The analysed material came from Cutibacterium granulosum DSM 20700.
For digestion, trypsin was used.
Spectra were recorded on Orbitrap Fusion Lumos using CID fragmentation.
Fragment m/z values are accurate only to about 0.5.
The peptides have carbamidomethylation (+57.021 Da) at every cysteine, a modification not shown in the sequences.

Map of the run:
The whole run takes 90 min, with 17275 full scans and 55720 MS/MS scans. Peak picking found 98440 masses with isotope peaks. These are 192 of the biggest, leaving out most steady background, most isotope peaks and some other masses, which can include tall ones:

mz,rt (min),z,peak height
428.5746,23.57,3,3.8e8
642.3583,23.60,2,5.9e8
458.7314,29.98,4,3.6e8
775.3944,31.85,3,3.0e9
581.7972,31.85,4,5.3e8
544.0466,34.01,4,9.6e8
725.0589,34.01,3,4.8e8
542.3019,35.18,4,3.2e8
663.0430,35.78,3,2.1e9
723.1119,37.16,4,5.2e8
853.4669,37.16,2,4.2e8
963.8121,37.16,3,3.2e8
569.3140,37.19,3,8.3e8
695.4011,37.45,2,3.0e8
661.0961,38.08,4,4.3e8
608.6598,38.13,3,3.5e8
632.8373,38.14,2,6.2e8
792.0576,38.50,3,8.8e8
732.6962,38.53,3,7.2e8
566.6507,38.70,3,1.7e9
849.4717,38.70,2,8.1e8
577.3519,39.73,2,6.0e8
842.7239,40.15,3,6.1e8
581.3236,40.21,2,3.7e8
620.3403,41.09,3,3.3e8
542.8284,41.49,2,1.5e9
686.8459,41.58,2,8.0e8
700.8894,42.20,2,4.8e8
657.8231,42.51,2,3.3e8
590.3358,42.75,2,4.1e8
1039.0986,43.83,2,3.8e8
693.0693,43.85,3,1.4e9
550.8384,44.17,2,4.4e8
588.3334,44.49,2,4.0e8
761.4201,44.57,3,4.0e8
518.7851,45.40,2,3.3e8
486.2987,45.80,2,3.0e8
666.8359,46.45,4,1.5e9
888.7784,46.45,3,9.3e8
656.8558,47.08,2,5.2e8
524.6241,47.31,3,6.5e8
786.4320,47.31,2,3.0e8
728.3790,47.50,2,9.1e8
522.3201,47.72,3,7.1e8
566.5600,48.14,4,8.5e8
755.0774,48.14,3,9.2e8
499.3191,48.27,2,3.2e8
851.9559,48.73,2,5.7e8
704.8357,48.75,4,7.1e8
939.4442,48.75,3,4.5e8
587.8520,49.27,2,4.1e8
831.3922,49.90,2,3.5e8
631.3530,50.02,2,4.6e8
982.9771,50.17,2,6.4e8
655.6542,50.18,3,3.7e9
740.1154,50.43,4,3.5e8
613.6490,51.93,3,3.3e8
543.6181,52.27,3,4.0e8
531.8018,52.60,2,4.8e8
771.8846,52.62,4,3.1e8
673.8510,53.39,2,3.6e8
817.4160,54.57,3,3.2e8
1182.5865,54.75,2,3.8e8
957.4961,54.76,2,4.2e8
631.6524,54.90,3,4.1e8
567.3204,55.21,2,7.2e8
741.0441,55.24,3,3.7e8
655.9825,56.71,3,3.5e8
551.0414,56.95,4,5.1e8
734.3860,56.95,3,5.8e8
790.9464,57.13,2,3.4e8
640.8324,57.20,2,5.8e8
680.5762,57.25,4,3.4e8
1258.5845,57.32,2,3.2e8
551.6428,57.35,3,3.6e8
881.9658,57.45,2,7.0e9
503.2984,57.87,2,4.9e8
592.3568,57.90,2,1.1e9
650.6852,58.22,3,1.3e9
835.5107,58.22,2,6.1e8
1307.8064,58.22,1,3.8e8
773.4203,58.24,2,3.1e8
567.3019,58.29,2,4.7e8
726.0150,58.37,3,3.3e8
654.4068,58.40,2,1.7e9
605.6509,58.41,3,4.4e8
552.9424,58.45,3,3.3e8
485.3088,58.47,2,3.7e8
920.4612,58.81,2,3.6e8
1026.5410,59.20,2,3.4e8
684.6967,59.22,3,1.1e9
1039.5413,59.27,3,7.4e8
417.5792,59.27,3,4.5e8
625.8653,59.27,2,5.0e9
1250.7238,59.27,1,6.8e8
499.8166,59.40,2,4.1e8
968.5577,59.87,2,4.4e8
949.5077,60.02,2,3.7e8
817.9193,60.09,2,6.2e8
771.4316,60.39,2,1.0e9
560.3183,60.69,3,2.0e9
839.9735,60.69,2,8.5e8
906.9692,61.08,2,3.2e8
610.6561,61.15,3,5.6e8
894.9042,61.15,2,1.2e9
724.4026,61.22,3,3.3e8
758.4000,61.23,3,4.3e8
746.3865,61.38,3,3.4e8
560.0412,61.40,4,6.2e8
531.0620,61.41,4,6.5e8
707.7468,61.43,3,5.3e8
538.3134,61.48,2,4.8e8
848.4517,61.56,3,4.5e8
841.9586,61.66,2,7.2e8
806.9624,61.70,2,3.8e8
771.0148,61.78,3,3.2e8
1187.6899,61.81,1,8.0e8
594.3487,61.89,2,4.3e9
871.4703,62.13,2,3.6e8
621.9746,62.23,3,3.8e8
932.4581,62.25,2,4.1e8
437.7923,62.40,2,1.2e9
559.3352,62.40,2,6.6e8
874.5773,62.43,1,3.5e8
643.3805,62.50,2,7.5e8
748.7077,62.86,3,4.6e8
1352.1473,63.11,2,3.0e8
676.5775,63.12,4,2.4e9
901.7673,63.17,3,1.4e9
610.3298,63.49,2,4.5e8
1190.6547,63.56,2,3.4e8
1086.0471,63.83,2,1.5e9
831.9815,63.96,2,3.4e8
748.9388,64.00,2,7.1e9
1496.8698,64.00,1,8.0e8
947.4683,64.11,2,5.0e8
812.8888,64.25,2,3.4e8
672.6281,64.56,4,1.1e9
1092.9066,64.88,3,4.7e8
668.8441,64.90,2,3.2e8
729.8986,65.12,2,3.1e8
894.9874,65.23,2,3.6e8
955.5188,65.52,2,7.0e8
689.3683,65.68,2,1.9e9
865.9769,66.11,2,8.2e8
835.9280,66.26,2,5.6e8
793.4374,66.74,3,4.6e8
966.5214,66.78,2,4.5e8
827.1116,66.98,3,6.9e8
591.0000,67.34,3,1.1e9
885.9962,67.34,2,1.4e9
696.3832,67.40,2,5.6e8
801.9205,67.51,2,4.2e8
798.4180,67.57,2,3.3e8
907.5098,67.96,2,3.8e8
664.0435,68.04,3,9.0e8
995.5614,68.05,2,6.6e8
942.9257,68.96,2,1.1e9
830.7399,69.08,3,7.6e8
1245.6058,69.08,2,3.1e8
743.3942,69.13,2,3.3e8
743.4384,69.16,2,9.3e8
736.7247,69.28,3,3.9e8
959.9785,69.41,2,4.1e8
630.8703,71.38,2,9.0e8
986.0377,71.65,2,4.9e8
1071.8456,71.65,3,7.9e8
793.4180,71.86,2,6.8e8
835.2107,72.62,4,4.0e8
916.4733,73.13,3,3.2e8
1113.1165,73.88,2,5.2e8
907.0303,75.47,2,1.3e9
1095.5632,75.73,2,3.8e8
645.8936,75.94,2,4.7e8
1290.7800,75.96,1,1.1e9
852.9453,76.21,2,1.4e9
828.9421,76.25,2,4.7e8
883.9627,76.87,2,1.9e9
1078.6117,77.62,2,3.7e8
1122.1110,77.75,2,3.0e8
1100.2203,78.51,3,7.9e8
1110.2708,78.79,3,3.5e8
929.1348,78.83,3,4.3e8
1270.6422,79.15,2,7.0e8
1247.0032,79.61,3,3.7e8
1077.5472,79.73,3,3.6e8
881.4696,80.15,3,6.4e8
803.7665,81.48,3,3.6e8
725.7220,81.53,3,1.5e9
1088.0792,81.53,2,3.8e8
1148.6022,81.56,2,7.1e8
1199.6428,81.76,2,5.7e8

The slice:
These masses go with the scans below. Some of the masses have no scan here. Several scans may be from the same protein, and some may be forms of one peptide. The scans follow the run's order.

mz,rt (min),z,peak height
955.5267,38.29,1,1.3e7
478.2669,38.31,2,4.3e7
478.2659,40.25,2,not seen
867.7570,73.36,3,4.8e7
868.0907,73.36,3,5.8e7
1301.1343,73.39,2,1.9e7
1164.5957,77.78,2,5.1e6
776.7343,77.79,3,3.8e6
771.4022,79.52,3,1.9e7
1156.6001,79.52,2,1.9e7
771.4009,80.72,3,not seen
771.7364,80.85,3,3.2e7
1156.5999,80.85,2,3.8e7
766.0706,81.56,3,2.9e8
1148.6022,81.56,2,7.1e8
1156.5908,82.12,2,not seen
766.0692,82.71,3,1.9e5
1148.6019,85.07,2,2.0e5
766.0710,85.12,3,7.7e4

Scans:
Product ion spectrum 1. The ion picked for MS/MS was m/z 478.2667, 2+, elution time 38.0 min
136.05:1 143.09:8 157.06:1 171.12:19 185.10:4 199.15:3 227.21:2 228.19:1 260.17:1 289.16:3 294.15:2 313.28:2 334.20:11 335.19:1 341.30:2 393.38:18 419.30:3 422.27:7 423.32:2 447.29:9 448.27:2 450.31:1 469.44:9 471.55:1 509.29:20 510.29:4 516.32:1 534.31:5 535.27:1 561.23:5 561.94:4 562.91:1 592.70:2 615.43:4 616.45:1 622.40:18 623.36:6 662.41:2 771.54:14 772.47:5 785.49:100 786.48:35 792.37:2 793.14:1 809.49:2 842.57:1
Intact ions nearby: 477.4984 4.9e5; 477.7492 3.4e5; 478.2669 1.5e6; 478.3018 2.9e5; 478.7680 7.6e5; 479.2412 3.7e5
Peptide candidates:
- AVYLSGAFK, firm
From: Methylmalonyl-CoA mutase small subunit (H641_07692, U1GBT3)
Assignments:
136.05,Y immonium
143.09,a(2)
171.12,b(2)
334.20,b(3)
393.38,y(7)^2
419.30,a(4)
422.27,y(4)
423.32,y(4) isotope
447.29,b(4)
448.27,b(4) isotope
469.44,p-18^2
509.29,y(5)
510.29,y(5) isotope
516.32,b(5)-18
534.31,b(5)
535.27,b(5) isotope
622.40,y(6)
623.36,y(6) isotope
662.41,b(7)
785.49,y(7)
786.48,y(7) isotope
792.37,b(8)-17
809.49,b(8)

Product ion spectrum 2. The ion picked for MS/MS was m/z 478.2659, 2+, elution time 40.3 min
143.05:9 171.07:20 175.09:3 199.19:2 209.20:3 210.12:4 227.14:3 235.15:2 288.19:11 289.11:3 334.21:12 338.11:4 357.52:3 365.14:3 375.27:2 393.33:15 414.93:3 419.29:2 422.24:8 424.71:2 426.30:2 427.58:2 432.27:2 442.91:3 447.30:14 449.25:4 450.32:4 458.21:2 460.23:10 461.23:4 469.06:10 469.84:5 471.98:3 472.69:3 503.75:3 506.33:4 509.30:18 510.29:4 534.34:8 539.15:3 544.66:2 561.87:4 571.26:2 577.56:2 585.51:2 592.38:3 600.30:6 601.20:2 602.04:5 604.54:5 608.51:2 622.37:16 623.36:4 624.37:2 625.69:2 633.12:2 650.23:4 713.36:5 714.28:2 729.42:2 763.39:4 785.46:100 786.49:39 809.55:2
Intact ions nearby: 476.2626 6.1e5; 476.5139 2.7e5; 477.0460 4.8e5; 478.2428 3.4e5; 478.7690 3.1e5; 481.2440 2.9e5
Same precursor as scan 1, but 2 min later. Recurring here: that scan's b(3), b(4), b(5), y(4), y(5), y(6), y(7) and y(7)^2.
Peptide candidates:
- AVYLSGAFK, firm
From: Methylmalonyl-CoA mutase small subunit (H641_07692, U1GBT3)
Assignments:
143.05,a(2)
171.07,b(2)
334.21,b(3)
393.33,y(7)^2
419.29,a(4)
422.24,y(4)
447.30,b(4)
469.06,p-18^2
506.33,a(5)
509.30,y(5)
510.29,y(5) isotope
534.34,b(5)
622.37,y(6)
623.36,y(6) isotope
785.46,y(7)
786.49,y(7) isotope

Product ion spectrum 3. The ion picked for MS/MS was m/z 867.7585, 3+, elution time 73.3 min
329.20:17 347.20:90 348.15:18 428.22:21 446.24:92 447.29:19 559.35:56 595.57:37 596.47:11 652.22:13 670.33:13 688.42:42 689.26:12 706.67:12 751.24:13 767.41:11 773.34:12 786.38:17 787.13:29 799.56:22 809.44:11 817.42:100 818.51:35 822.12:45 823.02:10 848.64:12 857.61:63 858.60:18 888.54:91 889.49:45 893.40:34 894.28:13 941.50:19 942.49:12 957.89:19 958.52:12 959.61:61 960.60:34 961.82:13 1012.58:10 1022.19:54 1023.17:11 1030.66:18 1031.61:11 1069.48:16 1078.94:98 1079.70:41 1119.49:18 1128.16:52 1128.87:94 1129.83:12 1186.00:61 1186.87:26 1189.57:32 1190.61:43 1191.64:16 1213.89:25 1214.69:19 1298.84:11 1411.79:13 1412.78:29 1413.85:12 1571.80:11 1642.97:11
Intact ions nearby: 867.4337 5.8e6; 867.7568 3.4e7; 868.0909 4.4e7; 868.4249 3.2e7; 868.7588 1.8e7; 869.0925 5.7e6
Peptide candidates:
- AVYLSGAFKEFGDDAAAAEELVDGR, firm
From: Methylmalonyl-CoA mutase small subunit (H641_07692, U1GBT3)
Assignments:
329.20,y(3)-18
347.20,y(3)
428.22,y(4)-18
446.24,y(4)
559.35,y(5)
688.42,y(6)
689.26,y(6) isotope
786.38,b(15)^2
809.44,b(8)
817.42,y(7)
818.51,y(7) isotope
822.12,b(16)^2
848.64,b(17)-18^2
857.61,b(17)^2
888.54,y(8)
889.49,y(8) isotope
893.40,b(18)^2
941.50,y(9)-18
957.89,b(19)^2
959.61,y(9)
960.60,y(9) isotope
1012.58,y(10)-18
1022.19,b(20)^2
1030.66,y(10)
1031.61,y(10) isotope
1078.94,b(21)^2
1128.16,b(22)^2
1186.00,b(23)^2
1571.80,b(15)

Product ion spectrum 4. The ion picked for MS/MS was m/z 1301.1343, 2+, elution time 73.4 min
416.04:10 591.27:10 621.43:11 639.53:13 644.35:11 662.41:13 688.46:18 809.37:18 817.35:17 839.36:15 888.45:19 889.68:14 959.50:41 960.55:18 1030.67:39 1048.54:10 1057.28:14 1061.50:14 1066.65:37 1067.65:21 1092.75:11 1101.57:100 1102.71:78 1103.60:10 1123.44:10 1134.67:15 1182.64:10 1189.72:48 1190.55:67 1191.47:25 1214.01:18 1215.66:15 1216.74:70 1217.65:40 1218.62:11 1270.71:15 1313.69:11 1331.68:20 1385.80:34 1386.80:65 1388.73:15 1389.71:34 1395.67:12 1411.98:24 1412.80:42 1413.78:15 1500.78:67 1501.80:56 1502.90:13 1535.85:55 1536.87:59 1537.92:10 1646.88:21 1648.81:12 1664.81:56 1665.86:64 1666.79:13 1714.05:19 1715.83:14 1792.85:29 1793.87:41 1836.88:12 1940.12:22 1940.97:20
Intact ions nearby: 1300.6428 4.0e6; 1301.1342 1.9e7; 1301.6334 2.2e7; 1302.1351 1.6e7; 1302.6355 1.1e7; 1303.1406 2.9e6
Same neutral mass as scan 3, at another charge and at about the same time. Shared peaks include that scan's b(8), y(6), y(7), y(8), y(9) and y(10).
Peptide candidates:
- AVYLSGAFKEFGDDAAAAEELVDGR, firm
From: Methylmalonyl-CoA mutase small subunit (H641_07692, U1GBT3)
Assignments:
591.27,b(6)
644.35,b(7)-18
662.41,b(7)
688.46,y(6)
809.37,b(8)
817.35,y(7)
888.45,y(8)
959.50,y(9)
960.55,y(9) isotope
1030.67,y(10)
1048.54,b(10)-18
1066.65,b(10)
1067.65,b(10) isotope
1101.57,y(11)
1102.71,y(11) isotope
1134.67,y(22)^2
1216.74,y(12)
1217.65,y(12) isotope
1270.71,b(12)
1313.69,y(13)-18
1331.68,y(13)
1385.80,b(13)
1388.73,y(14)
1500.78,b(14)
1501.80,b(14) isotope
1535.85,y(15)
1536.87,y(15) isotope
1646.88,y(16)-18
1664.81,y(16)
1665.86,y(16) isotope
1714.05,b(17)
1792.85,y(17)
1940.12,y(18)
1940.97,y(18) isotope

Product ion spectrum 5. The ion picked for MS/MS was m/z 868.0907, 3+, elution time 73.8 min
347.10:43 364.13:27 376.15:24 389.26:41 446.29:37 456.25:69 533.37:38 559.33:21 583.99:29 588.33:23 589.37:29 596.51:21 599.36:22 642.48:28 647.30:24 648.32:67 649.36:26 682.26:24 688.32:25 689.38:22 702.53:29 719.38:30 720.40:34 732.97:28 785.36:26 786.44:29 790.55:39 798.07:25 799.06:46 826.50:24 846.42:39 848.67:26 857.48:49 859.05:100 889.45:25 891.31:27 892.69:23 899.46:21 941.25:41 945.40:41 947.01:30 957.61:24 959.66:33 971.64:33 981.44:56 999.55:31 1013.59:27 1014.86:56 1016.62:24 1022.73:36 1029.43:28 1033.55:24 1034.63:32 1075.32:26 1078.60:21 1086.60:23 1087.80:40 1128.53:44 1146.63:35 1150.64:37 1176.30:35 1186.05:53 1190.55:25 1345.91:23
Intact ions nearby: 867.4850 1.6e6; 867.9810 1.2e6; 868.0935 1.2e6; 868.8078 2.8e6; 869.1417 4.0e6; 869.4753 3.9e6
Peptide candidates:
- AVYLSGAFKEFGDDAAAAEELVDGR at M+1, good
From: Methylmalonyl-CoA mutase small subunit (H641_07692, U1GBT3)
Assignments:
347.10,y(3)
446.29,y(4)
559.33,y(5)
688.32,y(6)
719.38,y(21)^3
786.44,b(15)^2
848.67,b(17)-18^2
857.48,b(17)^2
957.61,b(19)^2
959.66,y(9)
1034.63,y(20)^2
1128.53,b(22)^2
1186.05,b(23)^2

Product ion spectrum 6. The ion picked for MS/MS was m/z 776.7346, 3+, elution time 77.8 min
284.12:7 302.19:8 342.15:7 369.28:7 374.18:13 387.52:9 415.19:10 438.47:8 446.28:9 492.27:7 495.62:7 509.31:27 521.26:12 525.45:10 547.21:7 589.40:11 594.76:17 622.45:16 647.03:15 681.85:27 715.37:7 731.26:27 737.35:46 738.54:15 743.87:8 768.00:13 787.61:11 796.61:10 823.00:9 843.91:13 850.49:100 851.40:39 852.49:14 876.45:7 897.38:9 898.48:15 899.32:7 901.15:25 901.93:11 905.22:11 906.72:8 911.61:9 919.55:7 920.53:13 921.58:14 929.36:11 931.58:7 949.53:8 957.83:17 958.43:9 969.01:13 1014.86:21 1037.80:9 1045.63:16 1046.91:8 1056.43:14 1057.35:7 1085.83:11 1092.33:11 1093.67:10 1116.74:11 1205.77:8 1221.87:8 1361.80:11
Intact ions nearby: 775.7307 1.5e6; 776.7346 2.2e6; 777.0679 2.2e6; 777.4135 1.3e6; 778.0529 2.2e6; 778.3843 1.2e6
Peptide candidates:
- VFLGM(+15.99)NVVDTLSSVLDTM(+15.99)GVAK, good
From: Methylmalonyl-CoA mutase small subunit (H641_07692, U1GBT3)
Assignments:
342.15,b(3)-18
369.28,y(7)^2
374.18,y(4)
521.26,y(5)
622.45,y(6)
647.03,b(12)^2
737.35,y(7)
738.54,y(7) isotope
787.61,b(15)-18^2
796.61,b(15)^2
850.49,y(8)
851.40,y(8) isotope
876.45,b(8)
931.58,y(9)-18
949.53,y(9)
969.01,b(18)-18^2
1056.43,b(20)^2
1205.77,b(11)

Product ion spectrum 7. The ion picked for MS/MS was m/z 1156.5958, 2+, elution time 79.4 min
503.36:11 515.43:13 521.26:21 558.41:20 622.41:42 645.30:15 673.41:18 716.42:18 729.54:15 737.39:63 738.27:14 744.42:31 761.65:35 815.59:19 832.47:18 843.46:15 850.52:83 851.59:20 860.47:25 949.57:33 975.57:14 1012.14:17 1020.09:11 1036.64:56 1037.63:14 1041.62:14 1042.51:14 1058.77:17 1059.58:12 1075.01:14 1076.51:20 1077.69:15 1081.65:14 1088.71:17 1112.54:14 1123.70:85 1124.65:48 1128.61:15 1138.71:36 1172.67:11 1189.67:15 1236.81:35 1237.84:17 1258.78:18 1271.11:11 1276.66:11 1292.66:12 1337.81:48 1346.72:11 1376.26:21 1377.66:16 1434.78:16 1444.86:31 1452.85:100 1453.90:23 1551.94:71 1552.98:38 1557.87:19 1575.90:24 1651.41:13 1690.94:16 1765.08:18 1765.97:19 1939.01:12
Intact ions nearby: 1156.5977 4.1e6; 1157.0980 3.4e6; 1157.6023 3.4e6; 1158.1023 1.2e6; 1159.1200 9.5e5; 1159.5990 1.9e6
Relative to scan 6, the neutral mass is about 16.00 Da lighter. The peaks in common include that scan's y(5), y(6), y(7), y(8) and y(9). Moved by the same mass: scan 6's b(8) to 860.47, b(11) to 1189.67.
Peptide candidates:
- VFLGMNVVDTLSSVLDTM(+15.99)GVAK, firm
From: Methylmalonyl-CoA mutase small subunit (H641_07692, U1GBT3)
Assignments:
503.36,y(5)-18
521.26,y(5)
622.41,y(6)
645.30,b(6)-17
737.39,y(7)
738.27,y(7) isotope
744.42,b(7)-17
761.65,b(7)
832.47,y(8)-18 or a(8)
843.46,b(8)-17
850.52,y(8)
851.59,y(8) isotope
860.47,b(8)
949.57,y(9)
975.57,b(9)
1036.64,y(10)
1037.63,y(10) isotope
1076.51,b(10)
1077.69,b(10) isotope
1123.70,y(11)
1124.65,y(11) isotope
1172.67,b(11)-17
1189.67,b(11)
1236.81,y(12)
1237.84,y(12) isotope
1258.78,b(12)-18
1276.66,b(12)
1337.81,y(13)
1346.72,b(13)-17
1434.78,y(14)-18
1444.86,b(14)-18
1452.85,y(14)
1453.90,y(14) isotope
1551.94,y(15)
1552.98,y(15) isotope
1557.87,b(15)-18
1575.90,b(15)
1690.94,b(16)
1765.08,y(17)
1765.97,y(17) isotope
1939.01,b(18)

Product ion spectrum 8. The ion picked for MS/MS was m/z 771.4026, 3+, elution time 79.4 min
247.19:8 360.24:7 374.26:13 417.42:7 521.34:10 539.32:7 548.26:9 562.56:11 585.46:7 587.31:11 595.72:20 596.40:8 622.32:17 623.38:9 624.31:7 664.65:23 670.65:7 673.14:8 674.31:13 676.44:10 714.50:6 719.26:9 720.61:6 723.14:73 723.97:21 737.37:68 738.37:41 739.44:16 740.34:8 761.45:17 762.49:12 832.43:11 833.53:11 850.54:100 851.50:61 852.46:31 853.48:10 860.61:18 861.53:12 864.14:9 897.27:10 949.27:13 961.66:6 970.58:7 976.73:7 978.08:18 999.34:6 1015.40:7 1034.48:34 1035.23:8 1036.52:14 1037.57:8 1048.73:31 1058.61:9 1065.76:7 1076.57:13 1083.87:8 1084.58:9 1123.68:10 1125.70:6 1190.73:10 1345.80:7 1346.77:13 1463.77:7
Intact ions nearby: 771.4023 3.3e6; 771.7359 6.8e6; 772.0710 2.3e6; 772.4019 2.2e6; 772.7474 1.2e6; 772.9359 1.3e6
The same neutral mass as scan 7, at another charge and at about the same time. Shared peaks include scan 7's b(8), b(10), y(5), y(6), y(7), y(8), y(10) and y(11).
Peptide candidates:
- VFLGMNVVDTLSSVLDTM(+15.99)GVAK, firm
From: Methylmalonyl-CoA mutase small subunit (H641_07692, U1GBT3)
Assignments:
247.19,b(2)
360.24,b(3)
374.26,y(4)
521.34,y(5)
548.26,b(5)
562.56,y(11)^2
595.72,b(11)^2
622.32,y(6)
623.38,y(6) isotope
719.26,y(7)-18
723.14,b(14)-18^2
737.37,y(7)
738.37,y(7) isotope
761.45,b(7)
832.43,y(8)-18
850.54,y(8)
851.50,y(8) isotope
860.61,b(8)
861.53,b(8) isotope
1036.52,y(10)
1037.57,y(10) isotope
1058.61,b(10)-18
1076.57,b(10)
1123.68,y(11)
1345.80,b(13)-18

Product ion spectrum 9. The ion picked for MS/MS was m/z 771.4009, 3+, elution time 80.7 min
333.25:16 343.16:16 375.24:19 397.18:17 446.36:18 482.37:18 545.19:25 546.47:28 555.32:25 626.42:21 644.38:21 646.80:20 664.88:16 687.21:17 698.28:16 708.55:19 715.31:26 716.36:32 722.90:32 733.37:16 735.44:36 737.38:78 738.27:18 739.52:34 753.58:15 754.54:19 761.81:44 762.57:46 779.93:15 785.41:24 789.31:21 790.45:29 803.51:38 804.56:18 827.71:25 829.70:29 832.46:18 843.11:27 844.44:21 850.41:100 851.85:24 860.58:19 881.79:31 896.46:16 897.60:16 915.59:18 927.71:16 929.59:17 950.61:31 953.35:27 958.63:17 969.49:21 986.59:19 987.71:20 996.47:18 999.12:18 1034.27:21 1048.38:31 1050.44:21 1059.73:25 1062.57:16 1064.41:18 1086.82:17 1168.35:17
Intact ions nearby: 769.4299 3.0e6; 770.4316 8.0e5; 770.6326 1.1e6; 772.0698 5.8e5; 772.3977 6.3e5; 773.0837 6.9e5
Same neutral mass as scan 7, in a different charge state. Recurring here: scan 7's b(8), y(7) and y(8).
Peptide candidates:
- VFLGMNVVDTLSSVLDTM(+15.99)GVAK, tentative
From: Methylmalonyl-CoA mutase small subunit (H641_07692, U1GBT3), if the peptide is right
Assignments:
644.38,b(6)-18
722.90,b(14)-18^2
737.38,y(7)
738.27,y(7) isotope
832.46,y(8)-18 or a(8)
850.41,y(8)
860.58,b(8)
896.46,b(17)^2
1048.38,b(20)^2

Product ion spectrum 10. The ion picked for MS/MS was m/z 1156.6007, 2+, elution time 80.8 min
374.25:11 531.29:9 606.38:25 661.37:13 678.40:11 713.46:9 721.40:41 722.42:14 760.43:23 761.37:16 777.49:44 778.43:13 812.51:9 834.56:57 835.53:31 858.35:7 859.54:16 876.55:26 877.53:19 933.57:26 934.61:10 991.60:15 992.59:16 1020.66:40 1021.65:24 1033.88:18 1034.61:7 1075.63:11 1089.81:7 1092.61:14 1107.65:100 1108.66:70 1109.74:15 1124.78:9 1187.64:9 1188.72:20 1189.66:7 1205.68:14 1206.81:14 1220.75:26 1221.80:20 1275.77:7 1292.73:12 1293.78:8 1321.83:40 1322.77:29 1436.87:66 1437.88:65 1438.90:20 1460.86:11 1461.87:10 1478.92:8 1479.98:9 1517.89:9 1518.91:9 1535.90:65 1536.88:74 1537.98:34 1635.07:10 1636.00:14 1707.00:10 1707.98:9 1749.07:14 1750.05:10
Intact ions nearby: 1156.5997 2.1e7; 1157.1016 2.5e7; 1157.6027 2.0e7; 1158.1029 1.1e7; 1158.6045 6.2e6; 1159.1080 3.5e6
Relative to scan 6, the neutral mass is about 16.00 Da lighter. The peaks in common include scan 6's b(8), b(11) and y(4). Moved by the same mass: scan 6's y(6) to 606.38, y(7) to 721.40, y(8) to 834.56, y(9) to 933.57.
Peptide candidates:
- VFLGM(+15.99)NVVDTLSSVLDTMGVAK, firm
From: Methylmalonyl-CoA mutase small subunit (H641_07692, U1GBT3)
Assignments:
374.25,y(4)
606.38,y(6)
661.37,b(6)-17
678.40,b(6)
721.40,y(7)
722.42,y(7) isotope
760.43,b(7)-17
777.49,b(7)
778.43,b(7) isotope
834.56,y(8)
835.53,y(8) isotope
858.35,b(8)-18
859.54,b(8)-17
876.55,b(8)
933.57,y(9)
934.61,y(9) isotope
991.60,b(9)
1020.66,y(10)
1021.65,y(10) isotope
1033.88,y(20)^2
1075.63,b(10)-17
1089.81,y(11)-18
1092.61,b(10)
1107.65,y(11)
1108.66,y(11) isotope
1187.64,b(11)-18
1188.72,b(11)-17
1189.66,b(11)-17 isotope
1205.68,b(11)
1220.75,y(12)
1221.80,y(12) isotope
1275.77,b(12)-17
1292.73,b(12)
1293.78,b(12) isotope
1321.83,y(13)
1322.77,y(13) isotope
1436.87,y(14)
1437.88,y(14) isotope
1460.86,b(14)-18
1461.87,b(14)-18 isotope
1478.92,b(14)
1479.98,b(14) isotope
1517.89,y(15)-18
1535.90,y(15)
1536.88,y(15) isotope
1635.07,y(16)
1707.00,b(16)
1707.98,b(16) isotope
1749.07,y(17)
1750.05,y(17) isotope

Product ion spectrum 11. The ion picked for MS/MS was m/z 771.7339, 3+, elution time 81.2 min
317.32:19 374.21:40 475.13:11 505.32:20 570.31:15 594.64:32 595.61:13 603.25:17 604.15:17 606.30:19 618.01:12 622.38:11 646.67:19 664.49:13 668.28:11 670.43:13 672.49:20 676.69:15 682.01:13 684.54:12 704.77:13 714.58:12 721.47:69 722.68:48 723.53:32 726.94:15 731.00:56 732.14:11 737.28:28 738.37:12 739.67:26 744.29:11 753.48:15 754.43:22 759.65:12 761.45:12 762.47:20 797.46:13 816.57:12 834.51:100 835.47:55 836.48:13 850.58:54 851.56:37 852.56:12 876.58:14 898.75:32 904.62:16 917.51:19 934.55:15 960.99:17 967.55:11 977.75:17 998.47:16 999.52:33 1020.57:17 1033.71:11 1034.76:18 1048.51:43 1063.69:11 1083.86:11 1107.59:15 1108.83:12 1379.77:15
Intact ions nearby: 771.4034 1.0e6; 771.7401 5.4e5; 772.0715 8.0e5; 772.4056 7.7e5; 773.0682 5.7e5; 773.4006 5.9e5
Peptide candidates:
- VFLGM(+15.99)NVVDTLSSVLDTMGVAK at M+1, firm
From: Methylmalonyl-CoA mutase small subunit (H641_07692, U1GBT3)
Assignments:
317.32,y(3)
374.21,y(4)
505.32,y(5)
594.64,b(11)-18^2
603.25,b(11)^2
606.30,y(6)
721.47,y(7)
731.00,b(14)-18^2
816.57,y(8)-18
834.51,y(8)
835.47,y(8) isotope
876.58,b(8)
904.62,b(17)^2
960.99,b(18)-18^2
998.47,b(19)^2
1020.57,y(10)
1033.71,y(20)^2
1048.51,b(20)^2
1083.86,b(21)^2
1107.59,y(11)
1379.77,b(13)

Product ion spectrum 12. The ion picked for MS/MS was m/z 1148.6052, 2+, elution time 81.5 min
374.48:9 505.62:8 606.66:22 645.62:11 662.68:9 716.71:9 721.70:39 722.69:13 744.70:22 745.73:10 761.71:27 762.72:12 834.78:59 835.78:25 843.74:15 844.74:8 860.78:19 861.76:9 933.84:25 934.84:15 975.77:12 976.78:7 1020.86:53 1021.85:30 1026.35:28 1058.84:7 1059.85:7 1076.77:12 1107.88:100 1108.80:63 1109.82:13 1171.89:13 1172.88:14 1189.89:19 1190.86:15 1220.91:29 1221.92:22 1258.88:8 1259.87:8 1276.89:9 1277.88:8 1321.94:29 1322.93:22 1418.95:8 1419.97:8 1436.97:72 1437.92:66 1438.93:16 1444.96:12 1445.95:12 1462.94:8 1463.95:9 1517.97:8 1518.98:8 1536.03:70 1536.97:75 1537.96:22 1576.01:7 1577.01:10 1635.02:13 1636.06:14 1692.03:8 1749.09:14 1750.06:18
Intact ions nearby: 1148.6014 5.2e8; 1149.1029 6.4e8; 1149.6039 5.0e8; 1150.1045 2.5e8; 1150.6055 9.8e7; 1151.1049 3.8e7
Relative to scan 7, this peptide measures about 15.98 Da lighter. The peaks in common include that scan's b(7), b(8), b(9), b(10), b(11), b(12) and b(15). Moved by the same mass: that scan's y(5) to 505.62, y(6) to 606.66, y(7) to 721.70, y(8) to 834.78, y(9) to 933.84.
Peptide candidates:
- VFLGMNVVDTLSSVLDTMGVAK, firm
From: Methylmalonyl-CoA mutase small subunit (H641_07692, U1GBT3)
Assignments:
374.48,y(4)
505.62,y(5)
606.66,y(6)
645.62,b(6)-17
662.68,b(6)
721.70,y(7)
722.69,y(7) isotope
744.70,b(7)-17
745.73,b(7)-17 isotope
761.71,b(7)
762.72,b(7) isotope
834.78,y(8)
835.78,y(8) isotope
843.74,b(8)-17
844.74,b(8)-17 isotope
860.78,b(8)
861.76,b(8) isotope
933.84,y(9)
934.84,y(9) isotope
975.77,b(9)
976.78,b(9) isotope
1020.86,y(10)
1021.85,y(10) isotope
1058.84,b(10)-18
1076.77,b(10)
1107.88,y(11)
1108.80,y(11) isotope
1171.89,b(11)-18
1172.88,b(11)-17
1189.89,b(11)
1190.86,b(11) isotope
1220.91,y(12)
1221.92,y(12) isotope
1258.88,b(12)-18
1259.87,b(12)-17
1276.89,b(12)
1277.88,b(12) isotope
1321.94,y(13)
1322.93,y(13) isotope
1418.95,y(14)-18
1419.97,y(14)-17
1436.97,y(14)
1437.92,y(14) isotope
1444.96,b(14)-18
1445.95,b(14)-17
1462.94,b(14)
1463.95,b(14) isotope
1517.97,y(15)-18
1536.03,y(15)
1536.97,y(15) isotope
1576.01,b(15)
1635.02,y(16)
1636.06,y(16) isotope
1749.09,y(17)
1750.06,y(17) isotope

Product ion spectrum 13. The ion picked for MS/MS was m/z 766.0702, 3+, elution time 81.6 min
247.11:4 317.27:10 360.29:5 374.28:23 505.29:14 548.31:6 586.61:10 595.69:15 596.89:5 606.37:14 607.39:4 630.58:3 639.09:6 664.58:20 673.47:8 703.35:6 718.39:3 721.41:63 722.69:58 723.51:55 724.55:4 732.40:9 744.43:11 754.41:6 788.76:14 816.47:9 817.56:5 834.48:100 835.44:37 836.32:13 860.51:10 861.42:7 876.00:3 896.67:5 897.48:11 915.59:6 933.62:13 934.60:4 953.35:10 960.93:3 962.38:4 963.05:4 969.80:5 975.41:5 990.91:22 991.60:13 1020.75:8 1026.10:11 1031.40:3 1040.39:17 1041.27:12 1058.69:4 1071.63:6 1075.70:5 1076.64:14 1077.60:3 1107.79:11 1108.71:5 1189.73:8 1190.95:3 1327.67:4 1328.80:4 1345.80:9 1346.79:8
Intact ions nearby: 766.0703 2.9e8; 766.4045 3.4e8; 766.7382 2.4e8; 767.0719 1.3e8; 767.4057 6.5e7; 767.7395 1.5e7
The same neutral mass as scan 12, at another charge and at about the same time. The peaks in common include scan 12's b(10), b(11), y(4), y(5), y(6), y(7), y(8) and y(9).
Peptide candidates:
- VFLGMNVVDTLSSVLDTMGVAK, firm
From: Methylmalonyl-CoA mutase small subunit (H641_07692, U1GBT3)
Assignments:
247.11,b(2)
317.27,y(3)
360.29,b(3)
374.28,y(4)
505.29,y(5)
548.31,b(5)
586.61,b(11)-18^2
595.69,b(11)^2
606.37,y(6)
607.39,y(6) isotope
639.09,b(12)^2
673.47,b(13)-18^2
703.35,y(7)-18
721.41,y(7)
722.69,b(14)-18^2
744.43,b(7)-17
788.76,b(15)^2
816.47,y(8)-18
817.56,y(8)-18 isotope
834.48,y(8)
835.44,y(8) isotope
860.51,b(8)
861.42,b(8) isotope
896.67,b(17)^2
915.59,y(9)-18
933.62,y(9)
934.60,y(9) isotope
975.41,b(9)
990.91,b(19)^2
1040.39,b(20)^2
1075.70,b(21)^2
1076.64,b(10)
1077.60,b(10) isotope
1189.73,b(11)
1345.80,b(13)-18
1346.79,b(13)-18 isotope

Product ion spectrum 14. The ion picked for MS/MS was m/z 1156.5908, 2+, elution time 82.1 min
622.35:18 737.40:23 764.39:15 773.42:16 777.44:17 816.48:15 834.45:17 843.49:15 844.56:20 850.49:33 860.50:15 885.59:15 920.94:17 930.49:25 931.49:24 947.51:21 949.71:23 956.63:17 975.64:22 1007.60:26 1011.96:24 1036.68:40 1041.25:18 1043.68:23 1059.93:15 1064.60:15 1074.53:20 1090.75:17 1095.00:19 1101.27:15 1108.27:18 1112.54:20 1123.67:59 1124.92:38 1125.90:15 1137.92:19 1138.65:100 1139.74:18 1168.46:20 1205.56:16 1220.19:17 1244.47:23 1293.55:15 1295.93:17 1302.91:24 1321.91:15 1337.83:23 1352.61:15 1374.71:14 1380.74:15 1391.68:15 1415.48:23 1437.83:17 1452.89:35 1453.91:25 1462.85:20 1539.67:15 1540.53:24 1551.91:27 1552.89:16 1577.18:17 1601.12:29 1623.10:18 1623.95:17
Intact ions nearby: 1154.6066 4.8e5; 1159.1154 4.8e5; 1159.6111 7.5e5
The same precursor as scan 7, but 3 min later. Recurring here: that scan's y(7), y(8), y(9), y(10), y(11), y(13), y(14) and y(15).
Peptide candidates:
- VFLGMNVVDTLSSVLDTM(+15.99)GVAK, good
From: Methylmalonyl-CoA mutase small subunit (H641_07692, U1GBT3)
Assignments:
622.35,y(6)
737.40,y(7)
843.49,b(8)-17
850.49,y(8)
860.50,b(8)
949.71,y(9)
975.64,b(9)
1036.68,y(10)
1123.67,y(11)
1337.83,y(13)
1452.89,y(14)
1453.91,y(14) isotope
1462.85,b(14)
1551.91,y(15)
1552.89,y(15) isotope

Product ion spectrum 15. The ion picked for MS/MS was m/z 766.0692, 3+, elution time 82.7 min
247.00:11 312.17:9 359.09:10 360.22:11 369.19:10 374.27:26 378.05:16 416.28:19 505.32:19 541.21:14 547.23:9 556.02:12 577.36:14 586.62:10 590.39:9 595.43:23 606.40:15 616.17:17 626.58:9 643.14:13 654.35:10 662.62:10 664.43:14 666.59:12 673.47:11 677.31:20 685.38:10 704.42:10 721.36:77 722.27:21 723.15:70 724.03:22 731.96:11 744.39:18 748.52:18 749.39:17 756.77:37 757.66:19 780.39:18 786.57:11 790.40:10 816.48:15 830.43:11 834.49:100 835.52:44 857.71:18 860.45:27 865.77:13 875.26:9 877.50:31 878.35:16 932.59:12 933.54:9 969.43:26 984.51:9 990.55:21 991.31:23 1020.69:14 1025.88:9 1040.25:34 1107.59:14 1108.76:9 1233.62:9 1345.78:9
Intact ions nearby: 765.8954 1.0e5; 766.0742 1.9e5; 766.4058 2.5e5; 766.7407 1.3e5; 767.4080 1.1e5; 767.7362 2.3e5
Same precursor as scan 13. Shared peaks include scan 13's b(19)^2, b(20)^2, y(4), y(5), y(6), y(7), y(8) and y(9).
Peptide candidates:
- VFLGMNVVDTLSSVLDTMGVAK, firm
From: Methylmalonyl-CoA mutase small subunit (H641_07692, U1GBT3)
Assignments:
360.22,b(3)
374.27,y(4)
505.32,y(5)
595.43,b(11)^2
606.40,y(6)
673.47,b(13)-18^2
721.36,y(7)
722.27,y(7) isotope
723.15,b(14)-18^2
731.96,b(14)^2
744.39,b(7)-17
816.48,y(8)-18
834.49,y(8)
835.52,y(8) isotope
860.45,b(8)
875.26,y(17)^2
933.54,y(9)
990.55,b(19)^2
1020.69,y(10)
1025.88,y(20)^2
1040.25,b(20)^2
1107.59,y(11)
1108.76,y(11) isotope

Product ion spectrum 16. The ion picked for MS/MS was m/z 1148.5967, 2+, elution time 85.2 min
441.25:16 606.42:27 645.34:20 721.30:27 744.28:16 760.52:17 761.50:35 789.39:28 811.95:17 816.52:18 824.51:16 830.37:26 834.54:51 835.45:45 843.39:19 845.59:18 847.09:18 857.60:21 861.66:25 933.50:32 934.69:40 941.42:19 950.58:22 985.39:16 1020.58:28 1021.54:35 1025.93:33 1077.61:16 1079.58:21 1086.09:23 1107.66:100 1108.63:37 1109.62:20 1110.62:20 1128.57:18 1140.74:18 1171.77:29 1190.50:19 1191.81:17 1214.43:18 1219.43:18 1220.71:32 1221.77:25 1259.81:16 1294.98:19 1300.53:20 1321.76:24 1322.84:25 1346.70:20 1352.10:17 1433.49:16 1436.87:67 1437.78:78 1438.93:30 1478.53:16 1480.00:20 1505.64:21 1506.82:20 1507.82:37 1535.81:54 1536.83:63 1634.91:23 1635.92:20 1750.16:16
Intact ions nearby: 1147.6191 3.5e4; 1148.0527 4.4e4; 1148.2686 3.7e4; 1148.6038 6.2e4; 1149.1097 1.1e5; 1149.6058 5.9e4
The same neutral mass as scan 15, at another charge, but 2 min later. Recurring here: that scan's y(6), y(7), y(8), y(9), y(10), y(11) and y(20)^2.
Peptide candidates:
- VFLGMNVVDTLSSVLDTMGVAK, firm
From: Methylmalonyl-CoA mutase small subunit (H641_07692, U1GBT3)
Assignments:
606.42,y(6)
645.34,b(6)-17
721.30,y(7)
761.50,b(7)
816.52,y(8)-18
834.54,y(8)
933.50,y(9)
1020.58,y(10)
1025.93,y(20)^2
1107.66,y(11)
1108.63,y(11) isotope
1171.77,b(11)-18
1220.71,y(12)
1221.77,y(12) isotope
1321.76,y(13)
1322.84,y(13) isotope
1346.70,b(13)-17
1436.87,y(14)
1535.81,y(15)
1536.83,y(15) isotope
1634.91,y(16)
1635.92,y(16) isotope

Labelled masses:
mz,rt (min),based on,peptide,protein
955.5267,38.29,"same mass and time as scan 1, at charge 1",AVYLSGAFK,Methylmalonyl-CoA mutase small subunit (U1GBT3)
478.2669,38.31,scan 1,AVYLSGAFK,Methylmalonyl-CoA mutase small subunit (U1GBT3)
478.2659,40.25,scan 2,AVYLSGAFK,Methylmalonyl-CoA mutase small subunit (U1GBT3)
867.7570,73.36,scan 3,AVYLSGAFKEFGDDAAAAEELVDGR,Methylmalonyl-CoA mutase small subunit (U1GBT3)
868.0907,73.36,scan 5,AVYLSGAFKEFGDDAAAAEELVDGR at M+1,Methylmalonyl-CoA mutase small subunit (U1GBT3)
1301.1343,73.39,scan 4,AVYLSGAFKEFGDDAAAAEELVDGR,Methylmalonyl-CoA mutase small subunit (U1GBT3)
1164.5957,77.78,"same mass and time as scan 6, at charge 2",VFLGM(+15.99)NVVDTLSSVLDTM(+15.99)GVAK,Methylmalonyl-CoA mutase small subunit (U1GBT3)
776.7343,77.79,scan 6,VFLGM(+15.99)NVVDTLSSVLDTM(+15.99)GVAK,Methylmalonyl-CoA mutase small subunit (U1GBT3)
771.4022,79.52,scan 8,VFLGMNVVDTLSSVLDTM(+15.99)GVAK,Methylmalonyl-CoA mutase small subunit (U1GBT3)
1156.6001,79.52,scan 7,VFLGMNVVDTLSSVLDTM(+15.99)GVAK,Methylmalonyl-CoA mutase small subunit (U1GBT3)
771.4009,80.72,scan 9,VFLGMNVVDTLSSVLDTM(+15.99)GVAK (uncertain),"Methylmalonyl-CoA mutase small subunit (U1GBT3), if the peptide is right"
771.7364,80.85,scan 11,VFLGM(+15.99)NVVDTLSSVLDTMGVAK at M+1,Methylmalonyl-CoA mutase small subunit (U1GBT3)
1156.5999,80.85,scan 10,VFLGM(+15.99)NVVDTLSSVLDTMGVAK,Methylmalonyl-CoA mutase small subunit (U1GBT3)
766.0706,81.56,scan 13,VFLGMNVVDTLSSVLDTMGVAK,Methylmalonyl-CoA mutase small subunit (U1GBT3)
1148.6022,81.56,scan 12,VFLGMNVVDTLSSVLDTMGVAK,Methylmalonyl-CoA mutase small subunit (U1GBT3)
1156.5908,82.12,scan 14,VFLGMNVVDTLSSVLDTM(+15.99)GVAK,Methylmalonyl-CoA mutase small subunit (U1GBT3)
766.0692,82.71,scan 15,VFLGMNVVDTLSSVLDTMGVAK,Methylmalonyl-CoA mutase small subunit (U1GBT3)
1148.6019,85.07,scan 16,VFLGMNVVDTLSSVLDTMGVAK,Methylmalonyl-CoA mutase small subunit (U1GBT3)
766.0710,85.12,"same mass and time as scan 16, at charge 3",VFLGMNVVDTLSSVLDTMGVAK,Methylmalonyl-CoA mutase small subunit (U1GBT3)

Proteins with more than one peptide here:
- Scans 1, 2, 3, 4, 5, 6, 7, 8, 10, 11, 12, 13, 14, 15 and 16: 3 peptides of Methylmalonyl-CoA mutase small subunit (H641_07692, U1GBT3). These scans cover residues 589-635 of its 635 residues. Scan 9 may belong here too.